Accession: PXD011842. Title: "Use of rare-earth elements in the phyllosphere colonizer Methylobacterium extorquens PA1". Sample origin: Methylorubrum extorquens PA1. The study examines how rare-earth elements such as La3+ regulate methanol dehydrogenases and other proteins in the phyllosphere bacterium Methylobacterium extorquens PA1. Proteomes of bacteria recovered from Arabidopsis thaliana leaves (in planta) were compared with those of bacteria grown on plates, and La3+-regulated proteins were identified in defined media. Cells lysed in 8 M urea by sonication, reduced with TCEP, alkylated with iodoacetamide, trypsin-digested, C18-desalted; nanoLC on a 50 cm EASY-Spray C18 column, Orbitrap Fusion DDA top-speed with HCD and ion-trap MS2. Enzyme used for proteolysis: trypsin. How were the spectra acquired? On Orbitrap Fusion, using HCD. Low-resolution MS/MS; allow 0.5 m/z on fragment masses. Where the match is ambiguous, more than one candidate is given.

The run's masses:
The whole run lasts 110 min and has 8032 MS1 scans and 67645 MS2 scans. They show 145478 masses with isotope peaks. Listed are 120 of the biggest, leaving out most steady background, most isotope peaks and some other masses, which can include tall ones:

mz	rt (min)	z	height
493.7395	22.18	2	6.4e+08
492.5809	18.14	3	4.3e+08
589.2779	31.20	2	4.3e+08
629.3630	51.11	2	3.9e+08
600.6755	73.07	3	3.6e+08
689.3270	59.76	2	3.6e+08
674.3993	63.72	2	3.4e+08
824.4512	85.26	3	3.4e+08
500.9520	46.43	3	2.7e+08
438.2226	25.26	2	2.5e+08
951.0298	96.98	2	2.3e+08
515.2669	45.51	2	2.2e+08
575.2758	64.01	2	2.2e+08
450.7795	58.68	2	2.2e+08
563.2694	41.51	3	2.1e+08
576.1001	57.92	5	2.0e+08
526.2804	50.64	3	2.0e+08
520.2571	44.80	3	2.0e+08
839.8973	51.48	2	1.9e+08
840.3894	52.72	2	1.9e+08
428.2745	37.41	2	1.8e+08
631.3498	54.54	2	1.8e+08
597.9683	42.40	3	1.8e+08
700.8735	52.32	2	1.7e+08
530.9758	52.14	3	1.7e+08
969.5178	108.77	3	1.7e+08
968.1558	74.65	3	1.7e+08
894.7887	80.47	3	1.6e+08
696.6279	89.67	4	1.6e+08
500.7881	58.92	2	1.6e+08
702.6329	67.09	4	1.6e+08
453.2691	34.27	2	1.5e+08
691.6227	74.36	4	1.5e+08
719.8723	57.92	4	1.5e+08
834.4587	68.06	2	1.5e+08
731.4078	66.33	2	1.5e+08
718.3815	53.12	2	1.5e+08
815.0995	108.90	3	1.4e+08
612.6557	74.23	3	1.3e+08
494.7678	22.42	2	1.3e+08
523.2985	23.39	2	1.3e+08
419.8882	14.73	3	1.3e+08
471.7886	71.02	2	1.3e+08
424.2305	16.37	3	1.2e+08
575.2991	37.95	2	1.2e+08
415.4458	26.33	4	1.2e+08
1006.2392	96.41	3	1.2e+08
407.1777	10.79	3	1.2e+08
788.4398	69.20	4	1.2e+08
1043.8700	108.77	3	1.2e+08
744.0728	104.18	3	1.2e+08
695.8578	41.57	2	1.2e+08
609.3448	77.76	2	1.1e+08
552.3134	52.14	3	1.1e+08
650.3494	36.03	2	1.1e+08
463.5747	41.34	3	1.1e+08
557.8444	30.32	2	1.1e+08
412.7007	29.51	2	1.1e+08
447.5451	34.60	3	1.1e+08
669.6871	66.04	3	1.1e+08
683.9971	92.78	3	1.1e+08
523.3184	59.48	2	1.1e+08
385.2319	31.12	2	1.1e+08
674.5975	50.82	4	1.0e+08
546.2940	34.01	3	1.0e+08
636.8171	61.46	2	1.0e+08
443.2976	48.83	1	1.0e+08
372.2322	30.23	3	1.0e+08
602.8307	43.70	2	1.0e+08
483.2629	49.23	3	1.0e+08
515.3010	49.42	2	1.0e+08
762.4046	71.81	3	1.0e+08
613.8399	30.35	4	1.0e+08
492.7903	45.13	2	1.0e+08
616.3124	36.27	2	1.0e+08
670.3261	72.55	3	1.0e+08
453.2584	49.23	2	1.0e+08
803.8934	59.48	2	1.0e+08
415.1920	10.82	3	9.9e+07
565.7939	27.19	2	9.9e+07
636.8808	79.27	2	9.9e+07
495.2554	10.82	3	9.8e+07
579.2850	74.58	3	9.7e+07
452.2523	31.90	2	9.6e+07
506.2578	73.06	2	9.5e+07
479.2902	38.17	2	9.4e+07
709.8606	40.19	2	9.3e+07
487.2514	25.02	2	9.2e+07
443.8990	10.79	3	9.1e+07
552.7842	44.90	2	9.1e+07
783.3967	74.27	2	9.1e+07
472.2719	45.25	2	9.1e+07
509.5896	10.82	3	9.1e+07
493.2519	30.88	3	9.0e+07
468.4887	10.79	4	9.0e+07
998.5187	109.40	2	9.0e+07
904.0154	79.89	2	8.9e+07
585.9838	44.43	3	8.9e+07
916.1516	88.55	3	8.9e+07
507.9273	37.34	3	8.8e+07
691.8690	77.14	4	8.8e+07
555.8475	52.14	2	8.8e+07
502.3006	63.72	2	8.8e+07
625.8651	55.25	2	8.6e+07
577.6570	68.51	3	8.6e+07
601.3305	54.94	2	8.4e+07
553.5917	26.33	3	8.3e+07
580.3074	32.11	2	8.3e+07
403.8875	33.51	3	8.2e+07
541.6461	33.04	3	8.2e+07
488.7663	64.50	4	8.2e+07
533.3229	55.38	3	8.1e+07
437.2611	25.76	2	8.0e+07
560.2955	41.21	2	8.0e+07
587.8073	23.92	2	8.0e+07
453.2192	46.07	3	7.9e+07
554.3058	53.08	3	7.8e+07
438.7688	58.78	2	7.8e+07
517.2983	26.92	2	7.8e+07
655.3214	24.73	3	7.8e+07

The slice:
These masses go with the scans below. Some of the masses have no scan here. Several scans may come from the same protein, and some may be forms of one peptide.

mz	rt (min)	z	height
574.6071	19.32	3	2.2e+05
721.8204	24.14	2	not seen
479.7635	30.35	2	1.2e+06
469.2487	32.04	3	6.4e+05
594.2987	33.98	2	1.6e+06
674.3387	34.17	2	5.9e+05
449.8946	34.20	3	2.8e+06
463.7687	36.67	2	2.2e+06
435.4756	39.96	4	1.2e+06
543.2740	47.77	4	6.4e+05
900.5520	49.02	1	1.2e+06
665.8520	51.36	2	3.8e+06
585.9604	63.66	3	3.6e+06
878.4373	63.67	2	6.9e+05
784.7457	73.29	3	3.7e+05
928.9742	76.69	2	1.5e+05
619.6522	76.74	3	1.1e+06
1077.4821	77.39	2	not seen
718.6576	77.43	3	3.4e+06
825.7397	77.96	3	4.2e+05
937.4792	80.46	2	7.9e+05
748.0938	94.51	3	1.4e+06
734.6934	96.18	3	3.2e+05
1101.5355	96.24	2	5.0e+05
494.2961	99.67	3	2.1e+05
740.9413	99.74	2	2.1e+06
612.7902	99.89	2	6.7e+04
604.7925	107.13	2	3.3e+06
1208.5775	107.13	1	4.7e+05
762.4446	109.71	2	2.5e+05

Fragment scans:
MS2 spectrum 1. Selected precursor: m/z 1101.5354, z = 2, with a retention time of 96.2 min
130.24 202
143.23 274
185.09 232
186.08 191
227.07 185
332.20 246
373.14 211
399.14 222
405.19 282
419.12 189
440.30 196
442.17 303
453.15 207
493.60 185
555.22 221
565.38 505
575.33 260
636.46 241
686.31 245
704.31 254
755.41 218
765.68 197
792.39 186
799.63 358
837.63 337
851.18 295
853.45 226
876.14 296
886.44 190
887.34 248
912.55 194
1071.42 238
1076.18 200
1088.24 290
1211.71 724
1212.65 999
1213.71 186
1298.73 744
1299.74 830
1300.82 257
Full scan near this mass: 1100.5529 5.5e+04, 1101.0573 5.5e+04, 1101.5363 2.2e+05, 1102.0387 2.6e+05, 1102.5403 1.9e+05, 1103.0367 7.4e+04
Peptide: GLDSSDESISPAMLYAYAAIK [99%]
From: Inositol-3-phosphate synthase (BK022_13930, A0A1S1P4I2, Methylorubrum extorquens)
Annotated peaks: a2 143.23 | b4 373.14 | b5-H2O 442.17 | y5 565.38 | b6 575.33 | y6 636.46 | b7-H2O 686.31 | b7 704.31 | y7 799.63 | b9-H2O 886.44 | y8 912.55 | y11 1211.71 | y12 1298.73

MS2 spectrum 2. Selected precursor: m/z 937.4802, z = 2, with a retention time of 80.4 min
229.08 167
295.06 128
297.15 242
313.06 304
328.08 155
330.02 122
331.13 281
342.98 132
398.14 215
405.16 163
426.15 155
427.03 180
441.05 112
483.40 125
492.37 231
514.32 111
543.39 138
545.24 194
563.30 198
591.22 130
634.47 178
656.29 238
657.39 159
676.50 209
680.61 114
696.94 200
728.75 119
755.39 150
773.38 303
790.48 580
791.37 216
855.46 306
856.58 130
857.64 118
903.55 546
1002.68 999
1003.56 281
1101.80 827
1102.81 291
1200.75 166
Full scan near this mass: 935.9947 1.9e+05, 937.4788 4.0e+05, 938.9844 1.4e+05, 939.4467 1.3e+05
Peptide: ESNLDDVVVINLASTER [99%]
From: Inositol-3-phosphate synthase (BK022_13930, A0A1S1P4I2, Methylorubrum extorquens)
Annotated peaks: b3-H2O 313.06 | b3 331.13 | y3 405.16 | y4 492.37 | y5-H2O 545.24 | y5 563.30 | b6-H2O 656.29 | y6 676.50 | b7-H2O 755.39 | b7 773.38 | y7 790.48 | y7 M+1 791.37 | b8-NH3 855.46 | b8-NH3 M+1 856.58 | y8 903.55 | y9 1002.68 | y9 M+1 1003.56 | y10 1101.80 | y10 M+1 1102.81 | y11 1200.75

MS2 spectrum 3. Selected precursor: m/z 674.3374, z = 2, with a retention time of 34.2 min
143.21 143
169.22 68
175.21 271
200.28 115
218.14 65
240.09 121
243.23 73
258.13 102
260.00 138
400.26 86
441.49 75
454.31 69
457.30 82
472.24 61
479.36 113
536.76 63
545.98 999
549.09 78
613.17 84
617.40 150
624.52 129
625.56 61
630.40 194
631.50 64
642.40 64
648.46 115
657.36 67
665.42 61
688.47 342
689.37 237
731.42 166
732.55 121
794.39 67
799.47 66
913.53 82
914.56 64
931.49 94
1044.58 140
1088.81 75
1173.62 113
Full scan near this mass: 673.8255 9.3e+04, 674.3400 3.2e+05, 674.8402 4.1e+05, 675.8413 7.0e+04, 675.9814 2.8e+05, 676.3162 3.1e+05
Peptide: AADAMRDVTLER [90%]
From: Ribonuclease PH (rph, A9VZR7, Methylorubrum extorquens)
Annotated peaks: b2 143.21 | y1 175.21 | b3-H2O 240.09 | b3 258.13 | y3-NH3 400.26 | y9-H2O++ 536.76 | y9++ 545.98 | y5 617.40 | prec-H2O++ 665.42 | b7 731.42 | b9-H2O 913.53 | b9 931.49 | b10 1044.58 | b11 1173.62

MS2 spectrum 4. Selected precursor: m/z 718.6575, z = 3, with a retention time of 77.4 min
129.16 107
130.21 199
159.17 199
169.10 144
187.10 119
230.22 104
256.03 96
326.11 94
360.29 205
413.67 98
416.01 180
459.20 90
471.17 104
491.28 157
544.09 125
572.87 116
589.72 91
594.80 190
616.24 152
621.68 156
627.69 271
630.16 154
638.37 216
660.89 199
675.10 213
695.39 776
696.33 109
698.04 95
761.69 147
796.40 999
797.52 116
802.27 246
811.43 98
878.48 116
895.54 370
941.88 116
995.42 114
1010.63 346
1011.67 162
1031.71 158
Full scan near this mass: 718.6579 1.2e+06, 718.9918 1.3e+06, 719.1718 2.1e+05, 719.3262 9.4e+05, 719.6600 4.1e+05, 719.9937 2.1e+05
Peptide: GDDKEAWDNIDVTGFMGQR [99%]
From: Inositol-3-phosphate synthase (BK022_13930, A0A1S1P4I2, Methylorubrum extorquens)
Annotated peaks: imm(W) 159.17 | y3 360.29 | b8++ 459.20 | y4 491.28 | b10++ 572.87 | b6 616.24 | y5 638.37 | y6 695.39 | y6 M+1 696.33 | y7 796.40 | y7 M+1 797.52 | b7 802.27 | y8-NH3 878.48 | y8 895.54 | y9 1010.63 | y9 M+1 1011.67

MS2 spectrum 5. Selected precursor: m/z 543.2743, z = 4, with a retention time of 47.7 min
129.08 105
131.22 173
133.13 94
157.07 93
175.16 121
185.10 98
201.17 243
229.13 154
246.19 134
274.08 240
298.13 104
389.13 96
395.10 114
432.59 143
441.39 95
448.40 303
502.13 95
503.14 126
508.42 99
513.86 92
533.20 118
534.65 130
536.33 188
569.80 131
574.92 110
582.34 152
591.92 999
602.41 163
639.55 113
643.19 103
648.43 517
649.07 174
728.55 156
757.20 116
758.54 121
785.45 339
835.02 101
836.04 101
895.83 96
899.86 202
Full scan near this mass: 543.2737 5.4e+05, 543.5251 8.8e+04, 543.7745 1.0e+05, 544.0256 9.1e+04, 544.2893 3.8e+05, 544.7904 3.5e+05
Peptide: LC(cam)VEVGGC(cam)LTGEHGVGIEKR [99%]
From: FAD-binding oxidoreductase (BK022_08880, A0A1S1P747, Methylorubrum extorquens)
Annotated peaks: y1 175.16 | a2 246.19 | b2 274.08 | y11+++ 395.10 | y8++ 448.40 | b4 502.13 | b10-H2O++ 536.33 | y11++ 591.92 | y5 602.41 | y12-H2O++ 639.55 | y12++ 648.43 | y13++ 728.55 | y14++ 757.20 | y7 758.54 | y16++ 835.02

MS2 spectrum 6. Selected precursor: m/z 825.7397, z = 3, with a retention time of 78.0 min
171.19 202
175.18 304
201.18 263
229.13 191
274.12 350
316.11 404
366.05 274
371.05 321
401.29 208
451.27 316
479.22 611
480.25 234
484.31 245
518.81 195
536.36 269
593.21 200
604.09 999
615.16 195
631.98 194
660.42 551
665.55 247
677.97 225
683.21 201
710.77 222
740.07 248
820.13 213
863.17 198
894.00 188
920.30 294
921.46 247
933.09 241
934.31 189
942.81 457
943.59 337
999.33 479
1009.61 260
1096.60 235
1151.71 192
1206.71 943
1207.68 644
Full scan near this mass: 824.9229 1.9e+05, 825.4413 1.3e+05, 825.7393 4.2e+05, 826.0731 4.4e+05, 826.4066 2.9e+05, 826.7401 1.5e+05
Peptide: ISDYIC(cam)MDGTIPTGQLGHVLER [90%]
From: FAD-binding oxidoreductase (BK022_08880, A0A1S1P747, Methylorubrum extorquens)
Annotated peaks: y1 175.18 | b2 201.18 | b3 316.11 | a4 451.27 | b4 479.22 | b4 M+1 480.25 | y11++ 604.09 | y12++ 660.42 | y13++ 710.77 | prec-H2O+++ 820.13 | y17++ 942.81 | y18++ 999.33 | y11 1206.71 | y11 M+1 1207.68

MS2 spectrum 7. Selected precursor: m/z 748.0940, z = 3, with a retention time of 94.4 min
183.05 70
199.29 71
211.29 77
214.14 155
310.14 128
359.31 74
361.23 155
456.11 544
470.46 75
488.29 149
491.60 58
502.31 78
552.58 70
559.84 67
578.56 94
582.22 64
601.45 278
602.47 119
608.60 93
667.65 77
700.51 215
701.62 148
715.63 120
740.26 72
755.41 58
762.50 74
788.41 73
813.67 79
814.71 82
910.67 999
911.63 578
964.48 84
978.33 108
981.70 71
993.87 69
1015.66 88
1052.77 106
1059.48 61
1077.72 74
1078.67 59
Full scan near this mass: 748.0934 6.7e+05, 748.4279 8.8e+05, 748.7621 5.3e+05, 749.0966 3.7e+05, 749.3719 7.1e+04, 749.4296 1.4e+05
Peptide: VNFLC(cam)KDSILAAPLVIEIAR [99%]
From: Inositol-3-phosphate synthase (BK022_13930, A0A1S1P4I2, Methylorubrum extorquens)
Annotated peaks: b2 214.14 | y3 359.31 | b3 361.23 | y8++ 456.11 | y4 488.29 | y9++ 491.60 | y5 601.45 | y5 M+1 602.47 | y6 700.51 | b13++ 715.63 | b6 762.50 | y7 813.67 | y8 910.67 | y8 M+1 911.63 | b8 964.48 | y9 981.70 | y10 1052.77 | b9 1077.72 | b9 M+1 1078.67

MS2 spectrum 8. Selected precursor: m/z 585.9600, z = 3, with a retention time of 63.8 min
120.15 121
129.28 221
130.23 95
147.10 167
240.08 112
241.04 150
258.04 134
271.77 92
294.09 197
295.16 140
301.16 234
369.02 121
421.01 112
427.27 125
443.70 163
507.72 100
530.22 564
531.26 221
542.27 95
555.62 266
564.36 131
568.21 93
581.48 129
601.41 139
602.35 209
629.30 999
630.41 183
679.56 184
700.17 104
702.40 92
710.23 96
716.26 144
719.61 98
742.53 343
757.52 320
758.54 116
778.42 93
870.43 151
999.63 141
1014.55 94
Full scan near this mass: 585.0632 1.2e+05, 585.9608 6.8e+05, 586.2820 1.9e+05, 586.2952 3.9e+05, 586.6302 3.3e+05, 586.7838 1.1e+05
Peptide: SRGDGGVQEQLSTFFK [99%]
From: Inositol-3-phosphate synthase (BK022_13930, A0A1S1P4I2, Methylorubrum extorquens)
Annotated peaks: imm(F) 120.15 | y1 147.10 | y4++ 271.77 | y2 294.09 | b3 301.16 | b9++ 443.70 | b10++ 507.72 | b6 530.22 | b6 M+1 531.26 | y4 542.27 | y9++ or b11++ 564.36 | y5 or b7 629.30 | y6 742.53 | y7 870.43 | y8 999.63 | b10 1014.55

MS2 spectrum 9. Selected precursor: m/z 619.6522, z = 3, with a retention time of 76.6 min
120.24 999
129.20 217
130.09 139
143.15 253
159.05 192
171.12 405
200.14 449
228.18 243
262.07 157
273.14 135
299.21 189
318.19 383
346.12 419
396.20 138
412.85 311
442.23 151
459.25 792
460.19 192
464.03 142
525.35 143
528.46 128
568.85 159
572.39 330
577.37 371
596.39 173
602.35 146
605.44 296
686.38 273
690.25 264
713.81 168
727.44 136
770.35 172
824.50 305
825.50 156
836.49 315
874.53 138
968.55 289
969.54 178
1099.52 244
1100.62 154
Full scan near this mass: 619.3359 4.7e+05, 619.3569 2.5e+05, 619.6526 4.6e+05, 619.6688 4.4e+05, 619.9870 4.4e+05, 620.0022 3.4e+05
Peptide: QLHVDGWFSTNILGNR [90%]
From: Inositol-3-phosphate synthase (BK022_13930, A0A1S1P4I2, Methylorubrum extorquens)
Annotated peaks: imm(F) 120.24 | imm(W) 159.05 | y3 346.12 | y4-NH3 442.23 | y4 459.25 | y4 M+1 460.19 | y5 572.39 | b10-H2O++ or y15+++ 577.37 | y6 686.38 | y12++ 690.25 | y7-NH3 770.35 | b7 836.49 | y8 874.53

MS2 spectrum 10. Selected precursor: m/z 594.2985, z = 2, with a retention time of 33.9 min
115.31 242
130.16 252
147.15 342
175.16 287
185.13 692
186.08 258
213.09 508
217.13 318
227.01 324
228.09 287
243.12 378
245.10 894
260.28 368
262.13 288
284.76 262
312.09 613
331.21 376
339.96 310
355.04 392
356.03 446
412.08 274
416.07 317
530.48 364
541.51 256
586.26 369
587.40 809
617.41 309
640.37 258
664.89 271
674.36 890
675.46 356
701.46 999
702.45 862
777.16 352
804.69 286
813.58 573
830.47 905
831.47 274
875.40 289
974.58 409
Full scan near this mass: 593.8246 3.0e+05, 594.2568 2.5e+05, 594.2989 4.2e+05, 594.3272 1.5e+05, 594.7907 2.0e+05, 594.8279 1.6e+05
Peptide: EDIENGAQALK [99%]
From: Inositol-3-phosphate synthase (BK022_13930, A0A1S1P4I2, Methylorubrum extorquens)
Annotated peaks: y1-NH3 130.16 | y1 147.15 | a2 217.13 | b2-H2O 227.01 | b2 245.10 | y2 260.28 | y3 331.21 | y8++ 416.07 | y5 530.48 | y6 587.40 | b6-H2O 640.37 | y7 701.46 | y8 830.47 | y8 M+1 831.47

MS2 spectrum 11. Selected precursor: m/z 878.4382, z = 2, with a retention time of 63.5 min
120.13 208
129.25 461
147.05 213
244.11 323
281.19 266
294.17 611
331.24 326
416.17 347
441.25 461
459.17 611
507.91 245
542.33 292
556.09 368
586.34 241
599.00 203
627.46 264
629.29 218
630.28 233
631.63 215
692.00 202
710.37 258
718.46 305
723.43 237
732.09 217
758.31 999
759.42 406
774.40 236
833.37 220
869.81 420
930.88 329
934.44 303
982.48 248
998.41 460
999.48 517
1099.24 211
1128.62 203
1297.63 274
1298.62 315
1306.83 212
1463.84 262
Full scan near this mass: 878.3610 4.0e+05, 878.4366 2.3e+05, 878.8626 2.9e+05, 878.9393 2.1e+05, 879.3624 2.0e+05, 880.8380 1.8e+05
Same neutral mass as scan 8, at another charge and at about the same time. The peaks in common include that scan's b10++, y1, y2, y4 and y8.
Peptide: SRGDGGVQEQLSTFFK [99%]
From: Inositol-3-phosphate synthase (BK022_13930, A0A1S1P4I2, Methylorubrum extorquens)
Annotated peaks: imm(F) 120.13 | y1 147.05 | b2 244.11 | y2 294.17 | b4 416.17 | y3 441.25 | b10++ 507.91 | y4 542.33 | b7 or y5 629.29 | b14++ 732.09 | prec-H2O++ 869.81 | y8-NH3 982.48 | y8 999.48 | b13-H2O 1297.63 | b13-NH3 1298.62

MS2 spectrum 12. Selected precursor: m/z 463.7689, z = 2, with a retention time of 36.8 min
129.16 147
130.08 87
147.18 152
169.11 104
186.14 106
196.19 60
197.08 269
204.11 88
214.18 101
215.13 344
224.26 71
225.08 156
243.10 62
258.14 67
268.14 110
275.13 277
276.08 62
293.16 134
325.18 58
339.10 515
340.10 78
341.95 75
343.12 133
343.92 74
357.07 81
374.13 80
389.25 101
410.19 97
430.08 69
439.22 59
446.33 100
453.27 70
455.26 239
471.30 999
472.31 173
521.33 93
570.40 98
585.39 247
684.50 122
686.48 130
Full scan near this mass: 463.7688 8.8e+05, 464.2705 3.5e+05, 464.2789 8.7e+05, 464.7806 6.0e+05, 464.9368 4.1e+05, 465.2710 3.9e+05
Peptide: ELNVPVAGK [99%]
From: Inositol-3-phosphate synthase (BK022_13930, A0A1S1P4I2, Methylorubrum extorquens)
Annotated peaks: y1-H2O 129.16 | y1 147.18 | y2-H2O 186.14 | y2 204.11 | a2 215.13 | b2-H2O 225.08 | b2 243.10 | y3-NH3 258.14 | y3 275.13 | b3-H2O 339.10 | b3 357.07 | y4 374.13 | b4-NH3 439.22 | y5-H2O 453.27 | y5 471.30 | y5 M+1 472.31 | y6 570.40 | y7 684.50

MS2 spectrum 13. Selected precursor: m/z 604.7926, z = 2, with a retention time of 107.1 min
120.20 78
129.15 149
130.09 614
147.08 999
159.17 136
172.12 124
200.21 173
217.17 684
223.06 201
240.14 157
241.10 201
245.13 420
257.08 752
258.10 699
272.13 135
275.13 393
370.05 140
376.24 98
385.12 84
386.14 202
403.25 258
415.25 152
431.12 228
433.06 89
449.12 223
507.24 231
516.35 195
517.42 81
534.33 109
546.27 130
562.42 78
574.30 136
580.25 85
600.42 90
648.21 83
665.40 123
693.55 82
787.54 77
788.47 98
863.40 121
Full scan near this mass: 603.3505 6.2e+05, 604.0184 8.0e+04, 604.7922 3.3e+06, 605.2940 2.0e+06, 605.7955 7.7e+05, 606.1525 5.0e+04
Peptide: MLFDWLGAQQ [99%]
From: Inositol-3-phosphate synthase (BK022_13930, A0A1S1P4I2, Methylorubrum extorquens)
Annotated peaks: imm(F) 120.20 | y1-NH3 130.09 | y1 147.08 | imm(W) 159.17 | a2 217.17 | b2 245.13 | y2-H2O 257.08 | y2 275.13 | y4-H2O 385.12 | y4-NH3 386.14 | y4 403.25 | b4 507.24 | y5 516.35 | y5 M+1 517.42 | b6-H2O 788.47 | b7 863.40

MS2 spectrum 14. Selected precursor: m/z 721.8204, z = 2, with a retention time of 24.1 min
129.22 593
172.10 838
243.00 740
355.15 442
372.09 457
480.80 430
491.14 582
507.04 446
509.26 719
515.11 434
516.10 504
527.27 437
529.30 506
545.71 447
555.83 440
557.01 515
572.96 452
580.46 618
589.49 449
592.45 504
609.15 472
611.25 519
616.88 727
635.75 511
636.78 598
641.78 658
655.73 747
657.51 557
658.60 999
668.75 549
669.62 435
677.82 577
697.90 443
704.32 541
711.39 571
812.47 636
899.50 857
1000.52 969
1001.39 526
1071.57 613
Peptide: GNAEATSTC(cam)YRVN [99%]
From: PASTA domain-containing protein (KEC54_07730, A0AAX3WJ97, Methylorubrum extorquens)
Annotated peaks: b2 172.10 | b4-NH3 355.15 | b4 372.09 | y5 711.39 | y6 812.47 | y7 899.50 | y8 1000.52 | y8 M+1 1001.39 | y9 1071.57

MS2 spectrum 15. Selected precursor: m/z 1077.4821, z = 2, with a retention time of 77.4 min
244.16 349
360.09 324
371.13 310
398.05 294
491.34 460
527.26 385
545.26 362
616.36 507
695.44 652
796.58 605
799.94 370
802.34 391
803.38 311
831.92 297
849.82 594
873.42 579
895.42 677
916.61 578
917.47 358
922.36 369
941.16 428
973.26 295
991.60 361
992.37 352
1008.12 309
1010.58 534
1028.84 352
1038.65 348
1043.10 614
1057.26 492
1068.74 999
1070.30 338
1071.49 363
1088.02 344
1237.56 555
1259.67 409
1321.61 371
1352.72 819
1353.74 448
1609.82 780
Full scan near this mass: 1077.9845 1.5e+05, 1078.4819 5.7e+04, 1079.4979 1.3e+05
Same neutral mass as scan 4, at another charge and at about the same time. Recurring here: that scan's b6, b7, y4, y6, y7, y8 and y9.
Peptide: GDDKEAWDNIDVTGFMGQR [99%]
From: Inositol-3-phosphate synthase (BK022_13930, A0A1S1P4I2, Methylorubrum extorquens)
Annotated peaks: y4 491.34 | b5-H2O 527.26 | b5 545.26 | b6 616.36 | y6 695.44 | y7 796.58 | b7 802.34 | y8 895.42 | y17++ 991.60 | y9 1010.58 | prec-H2O++ 1068.74 | y11 1237.56 | b11 1259.67 | y12 1352.72 | y12 M+1 1353.74 | y14 1609.82

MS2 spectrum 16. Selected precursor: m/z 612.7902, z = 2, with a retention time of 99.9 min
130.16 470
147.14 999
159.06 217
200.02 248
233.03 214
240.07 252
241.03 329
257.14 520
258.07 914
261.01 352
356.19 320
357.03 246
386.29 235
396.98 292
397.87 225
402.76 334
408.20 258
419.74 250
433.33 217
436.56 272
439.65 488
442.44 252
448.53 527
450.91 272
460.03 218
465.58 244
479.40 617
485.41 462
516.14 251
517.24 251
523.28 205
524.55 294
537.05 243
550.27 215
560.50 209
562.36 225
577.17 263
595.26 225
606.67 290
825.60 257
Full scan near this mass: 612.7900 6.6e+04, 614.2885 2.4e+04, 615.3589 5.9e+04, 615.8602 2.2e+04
Relative to scan 13, this peptide measures about 16.00 Da heavier. Recurring here: that scan's y1 and y5. Shifted by that mass: that scan's b2 to 261.01, b4 to 523.28.
Peptide: M(ox)LFDWLGAQQ [99%]
From: Inositol-3-phosphate synthase (BK022_13930, A0A1S1P4I2, Methylorubrum extorquens)
Annotated peaks: y1 147.14 | imm(W) 159.06 | a2 233.03 | y2-H2O 257.14 | b2 261.01 | b3 408.20 | y5 516.14 | b4 523.28

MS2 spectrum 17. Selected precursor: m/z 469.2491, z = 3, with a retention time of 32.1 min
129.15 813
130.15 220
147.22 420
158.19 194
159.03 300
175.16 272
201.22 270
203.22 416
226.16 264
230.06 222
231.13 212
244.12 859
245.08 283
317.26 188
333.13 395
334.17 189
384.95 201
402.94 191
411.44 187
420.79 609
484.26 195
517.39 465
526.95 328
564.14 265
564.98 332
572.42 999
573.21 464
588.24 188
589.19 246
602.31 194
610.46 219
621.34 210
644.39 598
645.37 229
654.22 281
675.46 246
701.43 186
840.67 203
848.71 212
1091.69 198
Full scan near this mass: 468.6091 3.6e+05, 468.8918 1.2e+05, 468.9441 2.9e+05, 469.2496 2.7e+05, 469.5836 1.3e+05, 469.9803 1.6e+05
Peptide: VSKSEAESAAIWK [99%]
From: FAD-binding oxidoreductase (BK022_08880, A0A1S1P747, Methylorubrum extorquens)
Annotated peaks: y1-H2O 129.15 | y1 147.22 | b3++ 158.19 | imm(W) 159.03 | y2 333.13 | y7++ 402.94 | y4 517.39 | y5 588.24 | b6 602.31 | y11++ 610.46 | b12-H2O++ 621.34 | y12++ 654.22 | y6 675.46 | y10 1091.69

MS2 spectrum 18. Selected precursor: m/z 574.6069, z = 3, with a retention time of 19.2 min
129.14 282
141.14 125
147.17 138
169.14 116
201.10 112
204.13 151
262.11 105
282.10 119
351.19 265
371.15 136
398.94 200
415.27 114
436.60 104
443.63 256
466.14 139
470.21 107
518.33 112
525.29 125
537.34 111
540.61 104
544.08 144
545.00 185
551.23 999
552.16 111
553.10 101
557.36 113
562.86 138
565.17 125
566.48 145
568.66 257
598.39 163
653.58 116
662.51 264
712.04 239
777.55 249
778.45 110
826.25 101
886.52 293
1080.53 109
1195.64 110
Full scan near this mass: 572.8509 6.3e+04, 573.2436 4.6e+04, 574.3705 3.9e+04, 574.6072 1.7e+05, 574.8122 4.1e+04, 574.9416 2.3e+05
Peptide: APMVKN(deam)GHGPEHDFGK [98%]
From: Inositol-3-phosphate synthase (BK022_13930, A0A1S1P4I2, Methylorubrum extorquens)
Annotated peaks: y1-H2O 129.14 | a2 141.14 | y1 147.17 | b2 169.14 | y2 204.13 | b3-H2O 282.10 | y3 351.19 | y7++ 415.27 | y8++ 443.63 | y4 466.14 | y10++ 540.61 | y15+++ or b11-H2O++ 551.23 | prec-H2O+++ 568.66 | y11++ 598.39 | y12++ 662.51 | y13++ 712.04 | y14++ 777.55 | y15++ 826.25 | y8 886.52 | y10 1080.53 | y11 1195.64

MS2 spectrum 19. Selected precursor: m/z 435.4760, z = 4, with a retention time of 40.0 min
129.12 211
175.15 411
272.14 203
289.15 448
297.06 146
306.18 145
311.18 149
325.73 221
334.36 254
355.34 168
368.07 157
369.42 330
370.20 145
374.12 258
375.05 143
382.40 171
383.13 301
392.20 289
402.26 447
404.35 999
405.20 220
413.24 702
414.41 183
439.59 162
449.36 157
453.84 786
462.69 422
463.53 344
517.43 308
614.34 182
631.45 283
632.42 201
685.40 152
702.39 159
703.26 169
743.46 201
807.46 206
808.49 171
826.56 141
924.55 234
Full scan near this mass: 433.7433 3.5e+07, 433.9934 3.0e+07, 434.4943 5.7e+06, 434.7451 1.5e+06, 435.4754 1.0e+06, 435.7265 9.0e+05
Peptide: DHRETVSVIANDLNR [99%]
From: Inositol-3-phosphate synthase (BK022_13930, A0A1S1P4I2, Methylorubrum extorquens)
Annotated peaks: y1 175.15 | y2-NH3 272.14 | y2 289.15 | b3-NH3 392.20 | y3 402.26 | b7-H2O++ 404.35 | b7++ 413.24 | b8-H2O++ 453.84 | b8++ 462.69 | y4 517.43 | y5-NH3 614.34 | y5 631.45 | y6-NH3 685.40 | y6 702.39 | b7-H2O 807.46 | b8 924.55

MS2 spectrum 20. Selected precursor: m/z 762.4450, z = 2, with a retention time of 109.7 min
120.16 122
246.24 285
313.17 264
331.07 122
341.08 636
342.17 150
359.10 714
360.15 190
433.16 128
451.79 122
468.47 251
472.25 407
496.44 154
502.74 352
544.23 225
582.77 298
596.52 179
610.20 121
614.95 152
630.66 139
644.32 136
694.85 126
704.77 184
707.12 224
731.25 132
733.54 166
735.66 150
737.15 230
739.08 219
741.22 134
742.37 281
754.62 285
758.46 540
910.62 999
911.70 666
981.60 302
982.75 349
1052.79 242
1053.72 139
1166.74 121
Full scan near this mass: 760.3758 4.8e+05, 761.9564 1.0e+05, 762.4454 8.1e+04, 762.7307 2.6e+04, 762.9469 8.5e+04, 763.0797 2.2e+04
Peptide: unknown

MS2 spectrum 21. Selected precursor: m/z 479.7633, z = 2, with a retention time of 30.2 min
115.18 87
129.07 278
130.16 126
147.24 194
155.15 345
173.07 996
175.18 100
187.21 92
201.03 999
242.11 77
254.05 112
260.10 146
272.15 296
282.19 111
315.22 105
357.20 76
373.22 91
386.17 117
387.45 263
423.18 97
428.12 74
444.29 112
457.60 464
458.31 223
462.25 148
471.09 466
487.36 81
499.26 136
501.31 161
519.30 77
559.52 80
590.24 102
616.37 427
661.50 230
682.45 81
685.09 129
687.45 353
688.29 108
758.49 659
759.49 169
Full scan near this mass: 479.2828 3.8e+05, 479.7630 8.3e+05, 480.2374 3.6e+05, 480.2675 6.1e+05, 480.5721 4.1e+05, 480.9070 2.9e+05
Peptide: AEAAGDAILK [99%]
From: FAD-binding oxidoreductase (BK022_08880, A0A1S1P747, Methylorubrum extorquens)
Annotated peaks: y1-H2O 129.07 | y1 147.24 | a2 173.07 | b2 201.03 | y2-H2O 242.11 | b3-H2O 254.05 | y2 260.10 | b3 272.15 | a4 315.22 | y3 373.22 | y4 444.29 | prec-H2O++ 471.09 | y6 616.37 | y7 687.45 | y7 M+1 688.29 | y8 758.49 | y8 M+1 759.49

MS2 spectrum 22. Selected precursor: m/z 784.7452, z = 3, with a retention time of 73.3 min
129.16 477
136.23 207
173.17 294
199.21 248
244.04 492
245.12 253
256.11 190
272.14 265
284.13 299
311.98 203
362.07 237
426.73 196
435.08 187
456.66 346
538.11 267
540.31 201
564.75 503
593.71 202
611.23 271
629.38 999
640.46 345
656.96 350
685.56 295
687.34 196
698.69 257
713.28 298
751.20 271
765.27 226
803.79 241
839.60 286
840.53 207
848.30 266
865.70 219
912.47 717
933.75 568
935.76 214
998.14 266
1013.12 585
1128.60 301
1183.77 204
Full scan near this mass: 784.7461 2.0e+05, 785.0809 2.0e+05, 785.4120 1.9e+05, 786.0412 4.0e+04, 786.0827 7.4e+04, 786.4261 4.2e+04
Peptide: EDIENGAQALKGITPWPAVGSAK [90%]
From: Inositol-3-phosphate synthase (BK022_13930, A0A1S1P4I2, Methylorubrum extorquens)
Annotated peaks: y1-H2O 129.16 | y4 362.07 | y9++ 456.66 | y7-H2O 611.23 | y7 629.38 | y14++ 713.28 | y17++ 848.30 | y9 912.47 | y19++ 933.75 | y20++ 998.14 | y12 1183.77

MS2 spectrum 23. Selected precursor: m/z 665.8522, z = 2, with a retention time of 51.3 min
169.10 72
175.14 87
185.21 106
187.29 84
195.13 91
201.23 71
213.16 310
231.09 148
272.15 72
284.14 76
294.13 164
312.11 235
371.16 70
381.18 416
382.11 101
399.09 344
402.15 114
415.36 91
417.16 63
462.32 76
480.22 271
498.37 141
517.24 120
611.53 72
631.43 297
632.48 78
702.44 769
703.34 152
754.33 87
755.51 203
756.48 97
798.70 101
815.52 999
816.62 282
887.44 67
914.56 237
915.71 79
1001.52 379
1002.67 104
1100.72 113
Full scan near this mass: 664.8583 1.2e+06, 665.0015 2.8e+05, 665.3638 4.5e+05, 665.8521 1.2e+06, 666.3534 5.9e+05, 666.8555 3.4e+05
Compared with scan 19, the neutral mass is about 408.19 Da lighter. The peaks in common include scan 19's y1, y3, y4, y5 and y6.
Peptide: ETVSVIANDLNR [99%]
From: Inositol-3-phosphate synthase (BK022_13930, A0A1S1P4I2, Methylorubrum extorquens)
Annotated peaks: y1 175.14 | b2-H2O 213.16 | b2 231.09 | y2-NH3 272.15 | b3-H2O 312.11 | b4-H2O 399.09 | y3 402.15 | b4 417.16 | b5-H2O 498.37 | y4 517.24 | b6-H2O 611.53 | y5 631.43 | y5 M+1 632.48 | y6 702.44 | y6 M+1 703.34 | y7 815.52 | y7 M+1 816.62 | y8 914.56 | y8 M+1 915.71 | y9 1001.52 | y9 M+1 1002.67 | y10 1100.72

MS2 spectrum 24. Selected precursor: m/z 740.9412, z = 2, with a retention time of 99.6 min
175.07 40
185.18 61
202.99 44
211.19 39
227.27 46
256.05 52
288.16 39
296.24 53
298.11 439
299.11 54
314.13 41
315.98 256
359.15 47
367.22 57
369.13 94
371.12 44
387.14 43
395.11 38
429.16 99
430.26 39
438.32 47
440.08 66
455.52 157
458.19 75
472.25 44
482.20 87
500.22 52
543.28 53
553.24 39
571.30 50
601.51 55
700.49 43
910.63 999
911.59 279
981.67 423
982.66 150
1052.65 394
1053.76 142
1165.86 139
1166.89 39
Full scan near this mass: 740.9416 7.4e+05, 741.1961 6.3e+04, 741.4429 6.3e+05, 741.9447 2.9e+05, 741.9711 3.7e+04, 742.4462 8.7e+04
Relative to scan 7, this peptide measures about 761.39 Da lighter. Shared peaks include that scan's y3, y5, y6, y8, y9 and y10. Shifted by that mass: scan 7's b8 to 202.99 (b2 here), b9 to 315.98 (b3 here).
Peptide: DSILAAPLVIEIAR [99%]
From: Inositol-3-phosphate synthase (BK022_13930, A0A1S1P4I2, Methylorubrum extorquens)
Annotated peaks: b2-H2O 185.18 | b2 202.99 | a3 288.16 | b3-H2O 298.11 | b3 315.98 | y3 359.15 | b4 429.16 | b4 M+1 430.26 | a5 472.25 | b5-H2O 482.20 | b5 500.22 | a6 543.28 | b6-H2O 553.24 | b6 571.30 | y5 601.51 | y6 700.49 | y8 910.63 | y8 M+1 911.59 | y9 981.67 | y9 M+1 982.66 | y10 1052.65 | y10 M+1 1053.76 | y11 1165.86 | y11 M+1 1166.89

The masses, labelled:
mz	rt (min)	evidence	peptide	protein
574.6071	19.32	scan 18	APMVKN(deam)GHGPEHDFGK	Inositol-3-phosphate synthase (A0A1S1P4I2)
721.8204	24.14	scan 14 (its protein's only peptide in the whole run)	GNAEATSTC(cam)YRVN	PASTA domain-containing protein (A0AAX3WJ97) (rests on one peptide)
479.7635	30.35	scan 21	AEAAGDAILK	FAD-binding oxidoreductase (A0A1S1P747)
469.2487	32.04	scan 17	VSKSEAESAAIWK	FAD-binding oxidoreductase (A0A1S1P747)
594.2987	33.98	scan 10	EDIENGAQALK	Inositol-3-phosphate synthase (A0A1S1P4I2)
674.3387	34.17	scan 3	AADAMRDVTLER	rph
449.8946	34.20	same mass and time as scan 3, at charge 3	AADAMRDVTLER	rph
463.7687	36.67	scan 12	ELNVPVAGK	Inositol-3-phosphate synthase (A0A1S1P4I2)
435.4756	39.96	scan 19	DHRETVSVIANDLNR	Inositol-3-phosphate synthase (A0A1S1P4I2)
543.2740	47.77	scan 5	LC(cam)VEVGGC(cam)LTGEHGVGIEKR	FAD-binding oxidoreductase (A0A1S1P747)
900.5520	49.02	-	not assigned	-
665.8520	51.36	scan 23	ETVSVIANDLNR	Inositol-3-phosphate synthase (A0A1S1P4I2)
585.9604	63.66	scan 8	SRGDGGVQEQLSTFFK	Inositol-3-phosphate synthase (A0A1S1P4I2)
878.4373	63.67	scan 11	SRGDGGVQEQLSTFFK	Inositol-3-phosphate synthase (A0A1S1P4I2)
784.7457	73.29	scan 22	EDIENGAQALKGITPWPAVGSAK	Inositol-3-phosphate synthase (A0A1S1P4I2)
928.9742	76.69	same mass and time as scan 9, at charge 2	QLHVDGWFSTNILGNR	Inositol-3-phosphate synthase (A0A1S1P4I2)
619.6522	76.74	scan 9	QLHVDGWFSTNILGNR	Inositol-3-phosphate synthase (A0A1S1P4I2)
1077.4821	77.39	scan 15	GDDKEAWDNIDVTGFMGQR	Inositol-3-phosphate synthase (A0A1S1P4I2)
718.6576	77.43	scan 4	GDDKEAWDNIDVTGFMGQR	Inositol-3-phosphate synthase (A0A1S1P4I2)
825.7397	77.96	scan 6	ISDYIC(cam)MDGTIPTGQLGHVLER	FAD-binding oxidoreductase (A0A1S1P747)
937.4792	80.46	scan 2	ESNLDDVVVINLASTER	Inositol-3-phosphate synthase (A0A1S1P4I2)
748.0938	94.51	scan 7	VNFLC(cam)KDSILAAPLVIEIAR	Inositol-3-phosphate synthase (A0A1S1P4I2)
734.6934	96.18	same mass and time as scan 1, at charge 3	GLDSSDESISPAMLYAYAAIK	Inositol-3-phosphate synthase (A0A1S1P4I2)
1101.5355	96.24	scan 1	GLDSSDESISPAMLYAYAAIK	Inositol-3-phosphate synthase (A0A1S1P4I2)
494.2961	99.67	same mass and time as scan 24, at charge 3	DSILAAPLVIEIAR	Inositol-3-phosphate synthase (A0A1S1P4I2)
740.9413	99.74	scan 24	DSILAAPLVIEIAR	Inositol-3-phosphate synthase (A0A1S1P4I2)
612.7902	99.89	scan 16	M(ox)LFDWLGAQQ	Inositol-3-phosphate synthase (A0A1S1P4I2)
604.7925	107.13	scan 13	MLFDWLGAQQ	Inositol-3-phosphate synthase (A0A1S1P4I2)
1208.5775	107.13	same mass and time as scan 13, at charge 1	MLFDWLGAQQ	Inositol-3-phosphate synthase (A0A1S1P4I2)
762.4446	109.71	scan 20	not assigned	-

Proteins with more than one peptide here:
- Scans 1, 2, 4, 7, 8, 9, 10, 11, 12, 13, 15, 16, 18, 19, 22, 23 and 24: 14 peptides of Inositol-3-phosphate synthase (BK022_13930, A0A1S1P4I2, Methylorubrum extorquens). These scans cover residues 82-104, 119-133, 137-153, 171-191, 216-224, 245-260, 304-322, 327-346, 353-384 and 388-397 of its 397 residues.
- Scans 5, 6, 17 and 21: 4 peptides of FAD-binding oxidoreductase (BK022_08880, A0A1S1P747, Methylorubrum extorquens). These scans cover residues 321-333, 345-366 and 406-435 of its 477 residues.